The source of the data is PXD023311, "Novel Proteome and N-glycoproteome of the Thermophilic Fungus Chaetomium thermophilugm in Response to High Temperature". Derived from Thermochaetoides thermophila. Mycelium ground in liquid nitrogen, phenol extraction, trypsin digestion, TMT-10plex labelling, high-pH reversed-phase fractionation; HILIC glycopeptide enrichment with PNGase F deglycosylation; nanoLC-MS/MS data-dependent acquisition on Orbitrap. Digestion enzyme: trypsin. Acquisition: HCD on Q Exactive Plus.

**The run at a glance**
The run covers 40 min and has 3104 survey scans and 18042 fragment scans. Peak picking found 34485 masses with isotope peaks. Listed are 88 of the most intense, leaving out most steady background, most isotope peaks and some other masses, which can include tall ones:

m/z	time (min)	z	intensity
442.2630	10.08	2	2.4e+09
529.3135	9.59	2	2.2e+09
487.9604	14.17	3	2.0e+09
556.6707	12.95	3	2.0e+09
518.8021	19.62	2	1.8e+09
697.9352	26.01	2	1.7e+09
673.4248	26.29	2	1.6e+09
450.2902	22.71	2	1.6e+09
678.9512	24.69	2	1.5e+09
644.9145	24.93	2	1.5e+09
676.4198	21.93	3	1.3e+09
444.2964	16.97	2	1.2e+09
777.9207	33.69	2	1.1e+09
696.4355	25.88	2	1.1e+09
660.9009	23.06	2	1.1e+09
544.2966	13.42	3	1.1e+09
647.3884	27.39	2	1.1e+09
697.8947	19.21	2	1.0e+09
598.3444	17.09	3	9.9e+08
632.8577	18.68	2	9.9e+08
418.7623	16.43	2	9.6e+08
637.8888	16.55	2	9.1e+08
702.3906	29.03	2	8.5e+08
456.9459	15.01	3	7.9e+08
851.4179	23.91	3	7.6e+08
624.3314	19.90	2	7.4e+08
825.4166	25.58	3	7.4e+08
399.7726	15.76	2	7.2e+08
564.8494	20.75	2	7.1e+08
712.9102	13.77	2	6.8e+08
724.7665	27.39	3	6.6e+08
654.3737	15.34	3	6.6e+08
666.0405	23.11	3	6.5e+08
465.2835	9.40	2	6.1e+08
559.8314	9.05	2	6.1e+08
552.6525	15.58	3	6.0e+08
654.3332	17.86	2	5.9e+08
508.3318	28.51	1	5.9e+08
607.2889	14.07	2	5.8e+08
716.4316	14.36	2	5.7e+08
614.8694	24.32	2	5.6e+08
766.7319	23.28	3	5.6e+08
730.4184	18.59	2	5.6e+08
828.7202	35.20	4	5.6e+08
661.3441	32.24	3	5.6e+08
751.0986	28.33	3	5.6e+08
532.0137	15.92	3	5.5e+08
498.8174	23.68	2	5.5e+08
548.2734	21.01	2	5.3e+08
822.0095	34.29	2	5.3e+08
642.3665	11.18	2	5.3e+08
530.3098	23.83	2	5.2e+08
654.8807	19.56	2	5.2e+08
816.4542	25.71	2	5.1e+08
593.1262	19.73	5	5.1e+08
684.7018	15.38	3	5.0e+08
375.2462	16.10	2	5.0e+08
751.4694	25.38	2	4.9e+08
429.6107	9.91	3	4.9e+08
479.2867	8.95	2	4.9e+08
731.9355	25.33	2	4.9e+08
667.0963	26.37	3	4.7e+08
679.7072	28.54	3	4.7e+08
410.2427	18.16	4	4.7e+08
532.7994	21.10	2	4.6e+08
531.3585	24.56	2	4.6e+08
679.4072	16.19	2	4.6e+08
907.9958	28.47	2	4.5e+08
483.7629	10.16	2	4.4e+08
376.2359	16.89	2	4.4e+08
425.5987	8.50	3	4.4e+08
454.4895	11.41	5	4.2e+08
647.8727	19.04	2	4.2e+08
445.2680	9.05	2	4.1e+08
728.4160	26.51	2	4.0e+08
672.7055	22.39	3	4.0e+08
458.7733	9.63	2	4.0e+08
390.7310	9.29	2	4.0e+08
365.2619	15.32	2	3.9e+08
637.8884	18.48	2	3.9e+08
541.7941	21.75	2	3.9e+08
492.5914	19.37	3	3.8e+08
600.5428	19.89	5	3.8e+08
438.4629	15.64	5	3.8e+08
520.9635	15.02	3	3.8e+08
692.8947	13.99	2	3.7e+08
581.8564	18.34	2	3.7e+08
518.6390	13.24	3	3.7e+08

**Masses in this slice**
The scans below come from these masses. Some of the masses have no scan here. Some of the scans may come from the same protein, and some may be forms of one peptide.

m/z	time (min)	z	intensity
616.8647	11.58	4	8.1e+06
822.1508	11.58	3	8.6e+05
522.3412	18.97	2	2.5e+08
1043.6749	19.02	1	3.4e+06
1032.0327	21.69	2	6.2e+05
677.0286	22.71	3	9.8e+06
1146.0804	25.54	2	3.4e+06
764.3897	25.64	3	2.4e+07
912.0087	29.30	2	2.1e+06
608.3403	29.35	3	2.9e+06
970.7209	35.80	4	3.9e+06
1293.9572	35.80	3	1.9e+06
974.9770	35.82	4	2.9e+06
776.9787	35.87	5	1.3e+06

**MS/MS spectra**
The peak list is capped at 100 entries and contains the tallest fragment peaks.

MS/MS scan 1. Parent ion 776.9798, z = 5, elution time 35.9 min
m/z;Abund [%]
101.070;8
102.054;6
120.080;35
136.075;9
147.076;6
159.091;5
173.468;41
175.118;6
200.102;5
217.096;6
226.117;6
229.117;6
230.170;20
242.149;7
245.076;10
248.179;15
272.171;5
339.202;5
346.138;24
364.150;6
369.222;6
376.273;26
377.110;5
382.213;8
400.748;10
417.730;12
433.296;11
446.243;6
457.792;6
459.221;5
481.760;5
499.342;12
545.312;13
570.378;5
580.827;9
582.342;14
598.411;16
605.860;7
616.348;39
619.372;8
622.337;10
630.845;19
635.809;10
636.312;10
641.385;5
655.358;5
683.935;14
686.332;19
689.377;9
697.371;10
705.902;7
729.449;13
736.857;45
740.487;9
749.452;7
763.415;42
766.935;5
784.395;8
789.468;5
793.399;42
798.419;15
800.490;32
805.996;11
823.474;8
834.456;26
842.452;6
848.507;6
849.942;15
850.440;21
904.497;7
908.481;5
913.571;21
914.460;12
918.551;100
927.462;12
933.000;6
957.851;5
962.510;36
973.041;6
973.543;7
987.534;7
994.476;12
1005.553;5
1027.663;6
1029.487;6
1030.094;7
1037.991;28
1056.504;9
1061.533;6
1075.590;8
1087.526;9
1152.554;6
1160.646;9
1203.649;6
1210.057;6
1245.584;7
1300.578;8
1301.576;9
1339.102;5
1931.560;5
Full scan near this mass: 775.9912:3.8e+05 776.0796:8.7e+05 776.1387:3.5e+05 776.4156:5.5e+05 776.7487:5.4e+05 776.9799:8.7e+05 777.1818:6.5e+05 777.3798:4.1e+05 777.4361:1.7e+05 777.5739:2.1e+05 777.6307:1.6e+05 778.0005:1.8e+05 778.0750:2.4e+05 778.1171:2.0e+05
Call: [TMT6plex]-TDVAFAQLQGMADEVSC[Carbamidomethyl]ELLTTGNEEANVERPR as its M+1 isotope
Chance of being right: 0.99
Peak identities:
ion	m/z
Q immonium	101.07
E immonium	102.05
F immonium	120.08
y1	175.12
tag ion	230.17
y2	272.17
int. SC[Carbamidomethyl]E	377.11
b2	446.24
b3	545.31
b4	616.35
y11^2	635.81
y11^2+i	636.31
y12^2	686.33
y13^2	736.86
b5	763.42
y14-H2O^2	784.40
y14^2	793.40
b6	834.46
y15^2	849.94
y15^2+i	850.44
y16^2	914.46
b7	962.51
y17^2	994.48
y18-NH3^2	1029.49
y18^2	1037.99
b8	1075.59
y19^2	1087.53
b9	1203.65
y24^2	1339.10

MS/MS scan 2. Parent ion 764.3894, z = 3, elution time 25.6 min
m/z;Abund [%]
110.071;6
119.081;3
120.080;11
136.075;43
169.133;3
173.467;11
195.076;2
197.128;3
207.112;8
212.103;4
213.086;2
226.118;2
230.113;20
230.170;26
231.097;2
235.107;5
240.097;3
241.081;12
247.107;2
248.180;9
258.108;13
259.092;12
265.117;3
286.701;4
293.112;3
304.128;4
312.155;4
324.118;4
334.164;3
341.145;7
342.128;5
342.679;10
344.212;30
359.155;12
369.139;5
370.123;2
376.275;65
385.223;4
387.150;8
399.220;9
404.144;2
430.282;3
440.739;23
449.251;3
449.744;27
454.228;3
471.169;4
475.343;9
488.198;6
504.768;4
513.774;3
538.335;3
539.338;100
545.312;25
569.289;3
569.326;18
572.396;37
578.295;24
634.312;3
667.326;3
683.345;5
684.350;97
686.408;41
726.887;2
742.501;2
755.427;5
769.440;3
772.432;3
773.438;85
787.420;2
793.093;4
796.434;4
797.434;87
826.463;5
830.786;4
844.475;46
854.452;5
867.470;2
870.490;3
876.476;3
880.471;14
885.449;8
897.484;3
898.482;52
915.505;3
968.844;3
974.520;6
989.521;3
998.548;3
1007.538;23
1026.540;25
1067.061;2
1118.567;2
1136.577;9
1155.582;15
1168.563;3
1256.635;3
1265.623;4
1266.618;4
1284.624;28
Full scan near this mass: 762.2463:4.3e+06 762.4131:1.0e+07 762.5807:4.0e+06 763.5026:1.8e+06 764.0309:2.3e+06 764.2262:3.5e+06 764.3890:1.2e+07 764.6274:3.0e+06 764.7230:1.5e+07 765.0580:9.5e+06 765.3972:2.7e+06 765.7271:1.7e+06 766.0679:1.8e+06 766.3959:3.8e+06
Call: [TMT6plex]-NPQDITQEEYASFYK[TMT6plex]
Chance of being right: 0.99
Peak identities:
ion	m/z
F immonium	120.08
Y immonium	136.08
int. YA-CO	207.11
int. TQ-H2O	212.10
int. PQ	226.12
int. TQ	230.11
tag ion	230.17
int. EE-CO	231.10
int. YA	235.11
int. QE-H2O	240.10
int. EE-H2O	241.08
int. QE	258.11
int. EE	259.09
int. EY-CO	265.12
int. EY	293.11
int. PQD	341.15
b1	344.21
int. TQE	359.16
int. QEE-H2O	369.14
y1	376.28
int. QEE	387.15
int. PQDI	454.23
int. TQEE	488.20
y2	539.34
b3	569.33
b4-NH3	667.33
b4	684.35
y3	686.41
y4-H2O	755.43
a5	769.44
y4	773.44
b5	797.43
y5-H2O	826.46
y5	844.48
a6	870.49
b6-H2O	880.47
b6	898.48
y6-H2O	989.52
a7	998.55
y6	1007.54
b7	1026.54
y7-H2O	1118.57
y7	1136.58
b8	1155.58
a9	1256.64
y8	1265.62
b9-H2O	1266.62
b9	1284.62

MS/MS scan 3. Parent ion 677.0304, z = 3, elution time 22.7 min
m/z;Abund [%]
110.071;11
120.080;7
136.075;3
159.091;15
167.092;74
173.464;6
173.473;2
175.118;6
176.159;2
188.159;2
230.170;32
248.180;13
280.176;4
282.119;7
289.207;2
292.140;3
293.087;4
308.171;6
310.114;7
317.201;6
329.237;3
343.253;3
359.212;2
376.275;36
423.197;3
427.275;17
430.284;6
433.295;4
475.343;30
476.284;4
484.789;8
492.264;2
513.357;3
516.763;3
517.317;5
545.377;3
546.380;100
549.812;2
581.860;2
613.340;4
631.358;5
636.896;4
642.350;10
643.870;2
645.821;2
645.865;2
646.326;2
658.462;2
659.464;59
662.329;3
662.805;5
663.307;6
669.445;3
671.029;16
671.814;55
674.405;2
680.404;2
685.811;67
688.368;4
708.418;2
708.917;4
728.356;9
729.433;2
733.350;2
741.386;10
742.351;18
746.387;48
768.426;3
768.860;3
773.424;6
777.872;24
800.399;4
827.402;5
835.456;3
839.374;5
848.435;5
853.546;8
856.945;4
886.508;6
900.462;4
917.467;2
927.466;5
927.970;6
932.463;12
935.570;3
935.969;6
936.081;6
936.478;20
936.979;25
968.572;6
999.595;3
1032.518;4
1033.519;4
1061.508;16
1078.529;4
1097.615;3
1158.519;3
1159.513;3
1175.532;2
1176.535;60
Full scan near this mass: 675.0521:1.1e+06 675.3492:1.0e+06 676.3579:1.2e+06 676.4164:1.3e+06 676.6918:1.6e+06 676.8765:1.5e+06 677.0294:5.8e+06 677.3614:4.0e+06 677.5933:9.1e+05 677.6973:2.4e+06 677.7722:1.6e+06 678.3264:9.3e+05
Call: [TMT6plex]-SLSNDWEDH[Carbamidomethyl]LAVK[TMT6plex]
Chance of being right: 0.90
Peak identities:
ion	m/z
H immonium	110.07
W immonium	159.09
tag ion	230.17
int. H[Carbamidomethyl]L-CO	280.18
int. DH[Carbamidomethyl]-CO	282.12
a1	289.21
int. H[Carbamidomethyl]L	308.17
int. DH[Carbamidomethyl]	310.11
b1	317.20
y1	376.28
int. DH[Carbamidomethyl]L	423.20
y5^2	427.28
b2	430.28
y2	475.34
y6^2	484.79
b3	517.32
y3	546.38
b4	631.36
y8^2	642.35
y4	659.46
prec-H2O^3	671.03
b9^2	685.81
b10-H2O^2	733.35
b10^2	742.35
b5	746.39
b11-H2O^2	768.86
b11^2	777.87
y11^2	800.40
b12^2	827.40
y12-NH3^2	848.44
y5	853.55
y12^2	856.95
b6	932.46
y6	968.57
a7	1033.52
b7	1061.51
y7	1097.62
b8-H2O	1158.52
b8-NH3	1159.51
b8	1176.54

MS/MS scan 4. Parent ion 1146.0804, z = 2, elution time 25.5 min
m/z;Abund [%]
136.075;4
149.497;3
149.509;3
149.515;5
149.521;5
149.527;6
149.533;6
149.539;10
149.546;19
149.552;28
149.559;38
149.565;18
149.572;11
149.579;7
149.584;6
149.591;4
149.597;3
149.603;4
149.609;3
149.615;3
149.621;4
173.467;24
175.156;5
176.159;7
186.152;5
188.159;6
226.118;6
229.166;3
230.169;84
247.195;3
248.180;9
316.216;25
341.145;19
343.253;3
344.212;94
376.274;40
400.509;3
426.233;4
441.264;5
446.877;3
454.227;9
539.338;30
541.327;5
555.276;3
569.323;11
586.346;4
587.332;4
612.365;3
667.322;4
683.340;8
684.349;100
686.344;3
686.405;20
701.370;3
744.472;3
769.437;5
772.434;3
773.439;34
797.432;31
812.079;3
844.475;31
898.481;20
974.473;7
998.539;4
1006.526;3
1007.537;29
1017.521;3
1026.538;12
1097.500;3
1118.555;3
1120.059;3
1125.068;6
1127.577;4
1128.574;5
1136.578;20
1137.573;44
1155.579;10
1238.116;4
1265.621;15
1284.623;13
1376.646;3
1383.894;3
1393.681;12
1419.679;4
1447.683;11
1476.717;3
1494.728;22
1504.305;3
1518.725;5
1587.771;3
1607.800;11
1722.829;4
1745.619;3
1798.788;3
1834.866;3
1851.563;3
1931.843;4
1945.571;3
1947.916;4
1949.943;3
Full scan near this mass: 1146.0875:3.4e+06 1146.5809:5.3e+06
The same neutral mass as scan 2, at another charge and at about the same time. The peaks in common include scan 2's y1, y2, y3, y4, y5, y6, y7 and y8.
Call: [TMT6plex]-NPQDITQEEYASFYK[TMT6plex]
Chance of being right: 0.99
Peak identities:
ion	m/z
Y immonium	136.08
int. PQ	226.12
tag ion	230.17
a1	316.22
int. PQD	341.15
b1	344.21
y1	376.27
b2	441.26
int. PQDI	454.23
y2	539.34
a3	541.33
int. PQDIT	555.28
b3	569.32
b4-NH3	667.32
b4	684.35
y3	686.41
a5	769.44
y4	773.44
b5	797.43
y5	844.48
b6	898.48
y14^2	974.47
a7	998.54
y6	1007.54
b7	1026.54
y7	1136.58
prec-NH3^2	1137.57
b8	1155.58
y8	1265.62
b9	1284.62
y9-NH3	1376.65
y9	1393.68
b10	1447.68
y10-H2O	1476.72
y10	1494.73
b11	1518.73
y11	1607.80
y12	1722.83

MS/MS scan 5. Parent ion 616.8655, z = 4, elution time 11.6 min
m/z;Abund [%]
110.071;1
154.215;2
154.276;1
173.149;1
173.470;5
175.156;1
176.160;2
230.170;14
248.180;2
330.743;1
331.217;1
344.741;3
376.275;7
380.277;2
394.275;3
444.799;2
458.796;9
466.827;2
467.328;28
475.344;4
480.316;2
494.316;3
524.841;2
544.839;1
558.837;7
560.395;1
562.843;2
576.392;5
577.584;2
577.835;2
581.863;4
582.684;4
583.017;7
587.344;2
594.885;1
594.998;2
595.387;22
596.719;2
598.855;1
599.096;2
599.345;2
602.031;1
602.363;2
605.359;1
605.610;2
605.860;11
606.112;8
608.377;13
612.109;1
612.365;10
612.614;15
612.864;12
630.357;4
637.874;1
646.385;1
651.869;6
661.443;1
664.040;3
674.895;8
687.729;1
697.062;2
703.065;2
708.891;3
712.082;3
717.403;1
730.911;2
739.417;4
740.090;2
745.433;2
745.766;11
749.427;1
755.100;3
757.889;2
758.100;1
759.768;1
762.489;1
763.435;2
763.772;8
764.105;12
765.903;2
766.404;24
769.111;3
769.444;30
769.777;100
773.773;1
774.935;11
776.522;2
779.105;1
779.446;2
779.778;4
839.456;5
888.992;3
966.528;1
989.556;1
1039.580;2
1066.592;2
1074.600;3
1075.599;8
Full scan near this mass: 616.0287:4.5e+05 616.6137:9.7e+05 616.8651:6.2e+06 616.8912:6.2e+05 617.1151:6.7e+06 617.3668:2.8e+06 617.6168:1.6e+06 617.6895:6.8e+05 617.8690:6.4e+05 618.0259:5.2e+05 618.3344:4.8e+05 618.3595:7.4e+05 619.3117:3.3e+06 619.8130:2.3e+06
Call: [TMT6plex]-TK[TMT6plex]VEAEGENDK[TMT6plex]TVK[TMT6plex]
Chance of being right: 0.99
Peak identities:
ion	m/z
tag ion	230.17
b1	331.22
b2^2	344.74
y1	376.28
b3^2	394.28
b4^2	458.80
y4^2	467.33
y2	475.34
b5^2	494.32
y5^2	524.84
b6^2	558.84
y3	576.39
y6^2	581.86
b7^2	587.34
prec-H2O^4	612.37
prec-NH3^4	612.61
prec-NH3^4+i	612.86
b11^3	630.36
y7-NH3^2	637.87
y7^2	646.39
b8^2	651.87
b12^3	664.04
y8^2	674.90
b13^3	697.06
b9^2	708.89
y13^3	712.08
y9^2	739.42
b10-NH3^2	757.89
b10^2	766.40
y10^2	774.94
y11^2	839.46
y12^2	888.99

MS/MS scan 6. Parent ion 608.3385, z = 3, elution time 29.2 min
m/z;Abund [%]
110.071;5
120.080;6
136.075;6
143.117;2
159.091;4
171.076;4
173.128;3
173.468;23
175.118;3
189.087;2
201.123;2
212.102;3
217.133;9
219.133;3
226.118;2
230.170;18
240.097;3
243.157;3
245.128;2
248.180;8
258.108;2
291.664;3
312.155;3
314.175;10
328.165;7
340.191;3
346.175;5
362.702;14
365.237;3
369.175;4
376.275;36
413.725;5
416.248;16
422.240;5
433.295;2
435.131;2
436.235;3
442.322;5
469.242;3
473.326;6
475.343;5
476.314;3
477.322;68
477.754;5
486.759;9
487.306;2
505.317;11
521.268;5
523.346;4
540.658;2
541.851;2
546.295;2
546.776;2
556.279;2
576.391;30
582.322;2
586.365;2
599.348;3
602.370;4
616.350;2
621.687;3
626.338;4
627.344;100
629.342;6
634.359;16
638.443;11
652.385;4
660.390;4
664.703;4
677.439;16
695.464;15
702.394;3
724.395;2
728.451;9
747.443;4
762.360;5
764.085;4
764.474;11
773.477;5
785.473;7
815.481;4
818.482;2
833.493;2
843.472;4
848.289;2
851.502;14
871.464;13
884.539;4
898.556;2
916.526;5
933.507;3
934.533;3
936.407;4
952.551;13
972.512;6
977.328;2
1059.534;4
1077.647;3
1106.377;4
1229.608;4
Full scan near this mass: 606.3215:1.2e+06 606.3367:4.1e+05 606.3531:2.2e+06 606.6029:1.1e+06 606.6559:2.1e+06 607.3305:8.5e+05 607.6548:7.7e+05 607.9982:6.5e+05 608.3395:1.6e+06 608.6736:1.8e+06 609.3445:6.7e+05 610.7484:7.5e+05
Call: [TMT6plex]-WPNPFTSSTVTK[TMT6plex]
Chance of being right: 0.99
Peak identities:
ion	m/z
F immonium	120.08
W immonium	159.09
int. TS-H2O	171.08
int. TV-CO	173.13
int. TS	189.09
int. TV	201.12
int. PN	212.10
int. PF-CO	217.13
tag ion	230.17
int. PF	245.13
int. PFT-H2O	328.17
int. PFT	346.18
y1	376.28
b1	416.25
y2	477.32
y3	576.39
a3	599.35
b3	627.34
y4	677.44
b4	724.40
y5-NH3	747.44
y5	764.47
y6-H2O	833.49
a5	843.47
y6	851.50
b5	871.46
y7-H2O	934.53
y7	952.55
b6	972.51
b7	1059.53
b9-H2O	1229.61
Probably mixed in: [TMT6plex]-VLPVGPVDAIEEK[TMT6plex], charge 3, m/z 608.70; its peaks: b2 442.32, y2 505.32, y3 634.36, b4 638.44, b5 695.46, y5 818.48, y6 933.51, b9 1077.65

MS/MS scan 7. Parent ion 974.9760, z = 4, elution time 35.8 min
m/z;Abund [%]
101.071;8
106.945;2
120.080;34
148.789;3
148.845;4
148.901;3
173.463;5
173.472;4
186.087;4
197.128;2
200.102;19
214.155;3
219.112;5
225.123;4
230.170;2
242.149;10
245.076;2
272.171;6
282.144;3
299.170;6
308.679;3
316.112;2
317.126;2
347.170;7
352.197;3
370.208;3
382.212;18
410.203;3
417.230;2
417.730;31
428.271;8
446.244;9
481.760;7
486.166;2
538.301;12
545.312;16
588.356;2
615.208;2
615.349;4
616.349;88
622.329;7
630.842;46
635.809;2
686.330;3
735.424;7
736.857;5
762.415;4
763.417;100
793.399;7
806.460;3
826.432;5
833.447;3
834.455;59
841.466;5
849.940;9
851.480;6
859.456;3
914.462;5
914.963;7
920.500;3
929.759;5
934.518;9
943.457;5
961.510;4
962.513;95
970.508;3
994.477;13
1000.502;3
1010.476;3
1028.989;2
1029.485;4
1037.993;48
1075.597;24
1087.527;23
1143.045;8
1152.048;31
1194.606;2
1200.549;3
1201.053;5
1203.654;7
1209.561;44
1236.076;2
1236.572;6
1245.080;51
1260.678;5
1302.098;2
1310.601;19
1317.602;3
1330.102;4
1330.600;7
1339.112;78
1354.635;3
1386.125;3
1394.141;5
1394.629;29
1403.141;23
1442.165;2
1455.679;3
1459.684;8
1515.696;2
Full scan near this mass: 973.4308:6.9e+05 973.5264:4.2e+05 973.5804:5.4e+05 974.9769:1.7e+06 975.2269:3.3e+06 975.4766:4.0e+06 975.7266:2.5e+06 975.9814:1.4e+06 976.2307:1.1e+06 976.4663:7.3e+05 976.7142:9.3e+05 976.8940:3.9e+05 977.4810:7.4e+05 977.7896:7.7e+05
Call: [TMT6plex]-TDVAFAQLQGM[Oxidation]ADEVSC[Carbamidomethyl]ELLTTGNEEANVERPR as its M+1 isotope
Chance of being right: 0.90
Peak identities:
ion	m/z
Q immonium	101.07
F immonium	120.08
int. QG	186.09
int. AQ	200.10
int. QL-CO	214.16
int. AF	219.11
tag ion	230.17
int. QL	242.15
int. DE	245.08
y2	272.17
int. LQG	299.17
int. ADE	316.11
int. FAQ	347.17
int. QLQ	370.21
y3	428.27
b2	446.24
b3	545.31
a4	588.36
b4	616.35
y11^2	635.81
y12^2	686.33
a5	735.42
y13^2	736.86
b5	763.42
y14^2	793.40
a6	806.46
b6	834.46
y7	841.47
y15^2	849.94
y16^2	914.46
y16^2+i	914.96
a7	934.52
b7	962.51
y8	970.51
y17^2	994.48
y18-H2O^2	1028.99
y18-NH3^2	1029.49
y18^2	1037.99
b8	1075.60
y19^2	1087.53
y20-H2O^2	1143.05
y20^2	1152.05
y21-H2O^2	1200.55
y21-NH3^2	1201.05
b9	1203.65
y21^2	1209.56
y22-H2O^2	1236.08
y22-NH3^2	1236.57
y22^2	1245.08
b10	1260.68
y12-NH3	1354.64
y13-NH3	1455.68

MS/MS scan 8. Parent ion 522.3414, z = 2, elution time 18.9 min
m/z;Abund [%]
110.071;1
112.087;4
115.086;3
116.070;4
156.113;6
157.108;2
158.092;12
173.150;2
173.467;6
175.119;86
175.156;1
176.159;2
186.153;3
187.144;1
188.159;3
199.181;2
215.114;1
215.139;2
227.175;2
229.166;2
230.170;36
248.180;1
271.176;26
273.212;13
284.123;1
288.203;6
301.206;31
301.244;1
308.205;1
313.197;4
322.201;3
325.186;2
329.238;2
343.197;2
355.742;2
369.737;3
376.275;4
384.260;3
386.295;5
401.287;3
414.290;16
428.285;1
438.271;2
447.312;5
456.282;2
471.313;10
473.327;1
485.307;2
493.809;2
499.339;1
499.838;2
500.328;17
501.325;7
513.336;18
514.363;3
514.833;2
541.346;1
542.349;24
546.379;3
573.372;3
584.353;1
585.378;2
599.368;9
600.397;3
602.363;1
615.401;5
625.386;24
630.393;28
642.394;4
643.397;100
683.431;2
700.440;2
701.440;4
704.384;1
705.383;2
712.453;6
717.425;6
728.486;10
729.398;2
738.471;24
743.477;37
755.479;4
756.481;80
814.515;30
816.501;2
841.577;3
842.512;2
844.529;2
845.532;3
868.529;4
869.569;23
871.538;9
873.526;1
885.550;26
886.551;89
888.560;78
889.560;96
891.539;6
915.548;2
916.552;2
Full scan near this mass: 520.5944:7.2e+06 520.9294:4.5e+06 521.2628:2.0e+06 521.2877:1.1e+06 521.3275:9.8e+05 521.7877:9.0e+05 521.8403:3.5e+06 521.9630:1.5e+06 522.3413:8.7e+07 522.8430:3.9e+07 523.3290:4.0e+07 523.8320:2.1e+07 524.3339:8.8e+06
Call: [TMT6plex]-ALGATIIR
Chance of being right: 0.99
Peak identities:
ion	m/z
R-NH3 immonium	112.09
y1-H2O	157.11
y1-NH3	158.09
y1	175.12
int. TI-CO	187.14
int. II-CO	199.18
int. TI	215.14
int. II	227.18
tag ion	230.17
y2-NH3	271.18
a1	273.21
y2	288.20
b1	301.21
int. LGAT	343.20
y3-NH3	384.26
a2	386.30
y3	401.29
b2	414.29
b3	471.31
y4-NH3	485.31
prec-H2O^2	513.34
b4	542.35
y5	573.37
a5	615.40
b5-H2O	625.39
y6	630.39
b5	643.40
a6	728.49
b6-H2O	738.47
y7	743.48
b6	756.48
b7	869.57

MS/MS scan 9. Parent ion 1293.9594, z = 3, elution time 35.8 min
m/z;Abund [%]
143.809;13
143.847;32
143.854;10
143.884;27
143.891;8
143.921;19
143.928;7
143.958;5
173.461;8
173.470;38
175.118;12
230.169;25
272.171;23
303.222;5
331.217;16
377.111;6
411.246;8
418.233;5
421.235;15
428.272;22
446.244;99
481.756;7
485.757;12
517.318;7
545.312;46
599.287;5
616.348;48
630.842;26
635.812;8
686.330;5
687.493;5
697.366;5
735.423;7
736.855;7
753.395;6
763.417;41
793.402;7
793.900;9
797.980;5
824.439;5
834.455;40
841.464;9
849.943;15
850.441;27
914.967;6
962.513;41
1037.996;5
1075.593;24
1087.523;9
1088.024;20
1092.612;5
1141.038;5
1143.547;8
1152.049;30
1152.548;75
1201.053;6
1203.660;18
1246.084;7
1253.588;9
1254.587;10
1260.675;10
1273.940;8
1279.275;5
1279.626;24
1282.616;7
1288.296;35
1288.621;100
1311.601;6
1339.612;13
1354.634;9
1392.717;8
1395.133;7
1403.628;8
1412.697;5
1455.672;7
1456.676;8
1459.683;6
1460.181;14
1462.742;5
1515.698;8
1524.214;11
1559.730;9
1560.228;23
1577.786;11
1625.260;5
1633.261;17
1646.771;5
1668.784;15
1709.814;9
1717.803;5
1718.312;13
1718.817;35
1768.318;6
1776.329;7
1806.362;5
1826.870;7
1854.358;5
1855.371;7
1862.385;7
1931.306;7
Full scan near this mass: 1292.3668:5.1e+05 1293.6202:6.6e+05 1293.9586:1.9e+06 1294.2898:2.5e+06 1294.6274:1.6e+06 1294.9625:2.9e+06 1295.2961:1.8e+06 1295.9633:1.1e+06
Call: [TMT6plex]-TDVAFAQLQGMADEVSC[Carbamidomethyl]ELLTTGNEEANVERPR
Chance of being right: 0.99
Peak identities:
ion	m/z
y1	175.12
tag ion	230.17
y2	272.17
a1	303.22
b1	331.22
int. SC[Carbamidomethyl]E	377.11
y3-NH3	411.25
y7^2	421.24
y3	428.27
b2	446.24
y8^2	485.76
a3	517.32
b3	545.31
b4	616.35
y11^2	635.81
y12^2	686.33
a5	735.42
y13^2	736.86
y6-NH3	753.40
b5	763.42
y14^2	793.40
y14^2+i	793.90
y7-NH3	824.44
b6	834.46
y7	841.46
y15^2	849.94
y15^2+i	850.44
b7	962.51
y18^2	1038.00
b8	1075.59
y19^2	1087.52
y19^2+i	1088.02
y20-NH3^2	1143.55
y20^2	1152.05
y20^2+i	1152.55
y21-NH3^2	1201.05
b9	1203.66
y11-NH3	1253.59
y11-NH3+i	1254.59
b10	1260.68
prec-NH3^3	1288.30
prec-NH3^3+i	1288.62
y12-NH3	1354.63
y13-NH3	1455.67
y13-NH3+i	1456.68
y26^2	1459.68
y26^2+i	1460.18
b12	1462.74
b13	1577.79
y31^2	1717.80
y31^2+i	1718.31
y31^2+2i	1718.82

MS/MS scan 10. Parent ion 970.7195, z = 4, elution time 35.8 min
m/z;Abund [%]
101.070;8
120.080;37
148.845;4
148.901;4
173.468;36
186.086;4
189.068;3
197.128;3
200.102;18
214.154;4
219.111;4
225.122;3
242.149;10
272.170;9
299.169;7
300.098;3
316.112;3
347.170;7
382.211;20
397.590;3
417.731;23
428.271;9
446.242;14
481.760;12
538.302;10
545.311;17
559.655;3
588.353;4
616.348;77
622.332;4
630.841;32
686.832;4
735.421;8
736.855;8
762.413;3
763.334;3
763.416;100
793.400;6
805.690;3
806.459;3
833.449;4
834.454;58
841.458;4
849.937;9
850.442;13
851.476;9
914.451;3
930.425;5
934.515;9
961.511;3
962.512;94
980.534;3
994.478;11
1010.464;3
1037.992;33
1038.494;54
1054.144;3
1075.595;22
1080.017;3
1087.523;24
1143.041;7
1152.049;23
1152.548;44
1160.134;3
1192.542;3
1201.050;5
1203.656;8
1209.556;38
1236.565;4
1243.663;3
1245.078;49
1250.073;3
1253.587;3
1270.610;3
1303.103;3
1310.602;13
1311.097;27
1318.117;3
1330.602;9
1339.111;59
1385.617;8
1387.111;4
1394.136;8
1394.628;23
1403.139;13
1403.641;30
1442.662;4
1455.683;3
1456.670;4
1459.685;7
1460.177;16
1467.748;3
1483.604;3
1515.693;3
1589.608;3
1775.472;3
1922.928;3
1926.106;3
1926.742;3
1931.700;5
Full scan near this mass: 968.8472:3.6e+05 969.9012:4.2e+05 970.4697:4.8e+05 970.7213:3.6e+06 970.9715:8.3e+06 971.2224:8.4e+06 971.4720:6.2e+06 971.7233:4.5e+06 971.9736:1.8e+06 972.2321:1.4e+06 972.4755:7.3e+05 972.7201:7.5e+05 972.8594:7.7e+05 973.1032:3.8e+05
Same neutral mass as scan 9, at another charge and at about the same time. Shared peaks include scan 9's y7, y13^2, y14^2, y15^2, y18^2, y19^2, y20^2 and y26^2.
Call: [TMT6plex]-TDVAFAQLQGMADEVSC[Carbamidomethyl]ELLTTGNEEANVERPR
Chance of being right: 0.99
Peak identities:
ion	m/z
Q immonium	101.07
F immonium	120.08
int. QG	186.09
int. GM	189.07
int. AQ	200.10
int. QL-CO	214.15
int. AF	219.11
int. QL	242.15
y2	272.17
int. LQG	299.17
int. ADE	316.11
int. FAQ	347.17
y3	428.27
b2	446.24
b3	545.31
a4	588.35
b4	616.35
a5	735.42
y13^2	736.86
b5	763.42
y14^2	793.40
a6	806.46
b6	834.45
y7	841.46
y15^2	849.94
y15^2+i	850.44
y16^2	914.45
a7	934.52
b7	962.51
y17^2	994.48
y18^2	1037.99
y18^2+i	1038.49
b8	1075.60
y19^2	1087.52
y20-H2O^2	1143.04
y20^2	1152.05
y20^2+i	1152.55
y21-NH3^2	1201.05
b9	1203.66
y21^2	1209.56
y22-NH3^2	1236.57
b10-NH3	1243.66
y22^2	1245.08
y11-NH3	1253.59
y11	1270.61
y23^2	1310.60
y23^2+i	1311.10
y24-NH3^2	1330.60
y24^2	1339.11
y25-H2O^2	1394.14
y25-NH3^2	1394.63
y25^2	1403.14
y25^2+i	1403.64
y13-NH3	1455.68
y26^2	1459.69
y26^2+i	1460.18

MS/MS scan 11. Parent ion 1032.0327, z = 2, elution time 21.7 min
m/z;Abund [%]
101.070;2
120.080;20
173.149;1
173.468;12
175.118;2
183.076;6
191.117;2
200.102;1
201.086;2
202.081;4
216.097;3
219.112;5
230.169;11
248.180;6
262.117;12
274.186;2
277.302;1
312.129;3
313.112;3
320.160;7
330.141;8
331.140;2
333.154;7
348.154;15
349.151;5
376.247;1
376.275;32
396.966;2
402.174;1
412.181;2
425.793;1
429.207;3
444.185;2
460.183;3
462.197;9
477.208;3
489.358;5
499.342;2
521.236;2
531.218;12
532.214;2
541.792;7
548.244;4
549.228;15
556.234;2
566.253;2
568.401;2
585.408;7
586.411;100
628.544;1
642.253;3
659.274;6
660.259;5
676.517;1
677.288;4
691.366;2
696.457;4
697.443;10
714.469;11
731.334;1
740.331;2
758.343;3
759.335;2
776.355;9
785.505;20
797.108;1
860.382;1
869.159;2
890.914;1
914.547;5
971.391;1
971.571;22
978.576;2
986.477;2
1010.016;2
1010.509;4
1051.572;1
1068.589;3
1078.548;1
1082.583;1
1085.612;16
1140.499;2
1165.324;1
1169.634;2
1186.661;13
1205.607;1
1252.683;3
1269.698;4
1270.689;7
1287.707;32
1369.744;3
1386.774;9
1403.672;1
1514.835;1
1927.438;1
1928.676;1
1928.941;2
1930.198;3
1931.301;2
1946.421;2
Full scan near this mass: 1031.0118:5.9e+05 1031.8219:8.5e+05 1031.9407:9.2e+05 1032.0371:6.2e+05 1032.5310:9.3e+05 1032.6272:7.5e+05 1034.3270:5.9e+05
Call: [Acetyl]-SAFNSQVTTNGEAQPLK[TMT6plex]
Chance of being right: 0.99
Peak identities:
ion	m/z
Q immonium	101.07
F immonium	120.08
b2-H2O	183.08
int. AF-CO	191.12
int. AQ	200.10
b2	201.09
int. NS	202.08
int. SQ	216.10
int. AF	219.11
tag ion	230.17
int. FN	262.12
a3	320.16
b3-H2O	330.14
int. FNS-H2O	331.14
int. AFN	333.15
b3	348.15
int. FNS	349.15
y1	376.28
int. NSQV	429.21
b4-H2O	444.19
b4	462.20
int. FNSQ	477.21
y2	489.36
a5	521.24
b5-H2O	531.22
b5	549.23
y3-H2O	568.40
y3	586.41
b6-H2O	659.27
b6-NH3	660.26
b6	677.29
y4-H2O	696.46
y4-NH3	697.44
y4	714.47
b7-H2O	758.34
b7-NH3	759.34
b7	776.36
y5	785.51
b8-NH3	860.38
y6	914.55
y7	971.57
y8-NH3	1068.59
y8	1085.61
y9-NH3	1169.63
y9	1186.66
y10-H2O	1269.70
y10-NH3	1270.69
y10	1287.71
y11-NH3	1369.74
y11	1386.77
y12	1514.84

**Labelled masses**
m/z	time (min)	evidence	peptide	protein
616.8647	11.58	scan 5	[TMT6plex]-TK[TMT6plex]VEAEGENDK[TMT6plex]TVK[TMT6plex]	Heat shock protein hsp90-like protein (G0SH15)
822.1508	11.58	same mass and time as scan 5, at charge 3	[TMT6plex]-TK[TMT6plex]VEAEGENDK[TMT6plex]TVK[TMT6plex]	Heat shock protein hsp90-like protein (G0SH15)
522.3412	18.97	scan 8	[TMT6plex]-ALGATIIR	Cystathionine beta-synthase (G0S402)
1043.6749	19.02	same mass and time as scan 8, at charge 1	[TMT6plex]-ALGATIIR	Cystathionine beta-synthase (G0S402)
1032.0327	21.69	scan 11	[Acetyl]-SAFNSQVTTNGEAQPLK[TMT6plex]	Cystathionine beta-synthase (G0S402)
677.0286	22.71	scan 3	[TMT6plex]-SLSNDWEDH[Carbamidomethyl]LAVK[TMT6plex]	Heat shock protein hsp90-like protein (G0SH15)
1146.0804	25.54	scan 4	[TMT6plex]-NPQDITQEEYASFYK[TMT6plex]	Heat shock protein hsp90-like protein (G0SH15)
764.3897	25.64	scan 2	[TMT6plex]-NPQDITQEEYASFYK[TMT6plex]	Heat shock protein hsp90-like protein (G0SH15)
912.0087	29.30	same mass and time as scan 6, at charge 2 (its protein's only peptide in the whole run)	[TMT6plex]-WPNPFTSSTVTK[TMT6plex]	Uncharacterized protein (G0S9G5) (rests on one peptide)
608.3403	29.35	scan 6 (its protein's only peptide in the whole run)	[TMT6plex]-WPNPFTSSTVTK[TMT6plex]	Uncharacterized protein (G0S9G5) (rests on one peptide)
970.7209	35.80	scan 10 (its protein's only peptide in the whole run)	[TMT6plex]-TDVAFAQLQGMADEVSC[Carbamidomethyl]ELLTTGNEEANVERPR	Proline dehydrogenase (G0SI62) (rests on one peptide)
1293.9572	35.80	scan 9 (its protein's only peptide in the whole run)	[TMT6plex]-TDVAFAQLQGMADEVSC[Carbamidomethyl]ELLTTGNEEANVERPR	Proline dehydrogenase (G0SI62) (rests on one peptide)
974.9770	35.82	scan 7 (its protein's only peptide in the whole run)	[TMT6plex]-TDVAFAQLQGM[Oxidation]ADEVSC[Carbamidomethyl]ELLTTGNEEANVERPR as its M+1 isotope	Proline dehydrogenase (G0SI62) (rests on one peptide)
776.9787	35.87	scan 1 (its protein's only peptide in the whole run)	[TMT6plex]-TDVAFAQLQGMADEVSC[Carbamidomethyl]ELLTTGNEEANVERPR as its M+1 isotope	Proline dehydrogenase (G0SI62) (rests on one peptide)

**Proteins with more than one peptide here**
- Scans 2, 3, 4 and 5: 3 peptides of Heat shock protein hsp90-like protein (CTHT_0068330, G0SH15, Chaetomium thermophilum). These scans cover residues 281-308 and 628-641 of its 709 residues.
- Scans 8 and 11: 2 peptides of Cystathionine beta-synthase (CTHT_0022050, G0S402, Chaetomium thermophilum). These scans cover residues 2-18 and 128-135 of its 532 residues.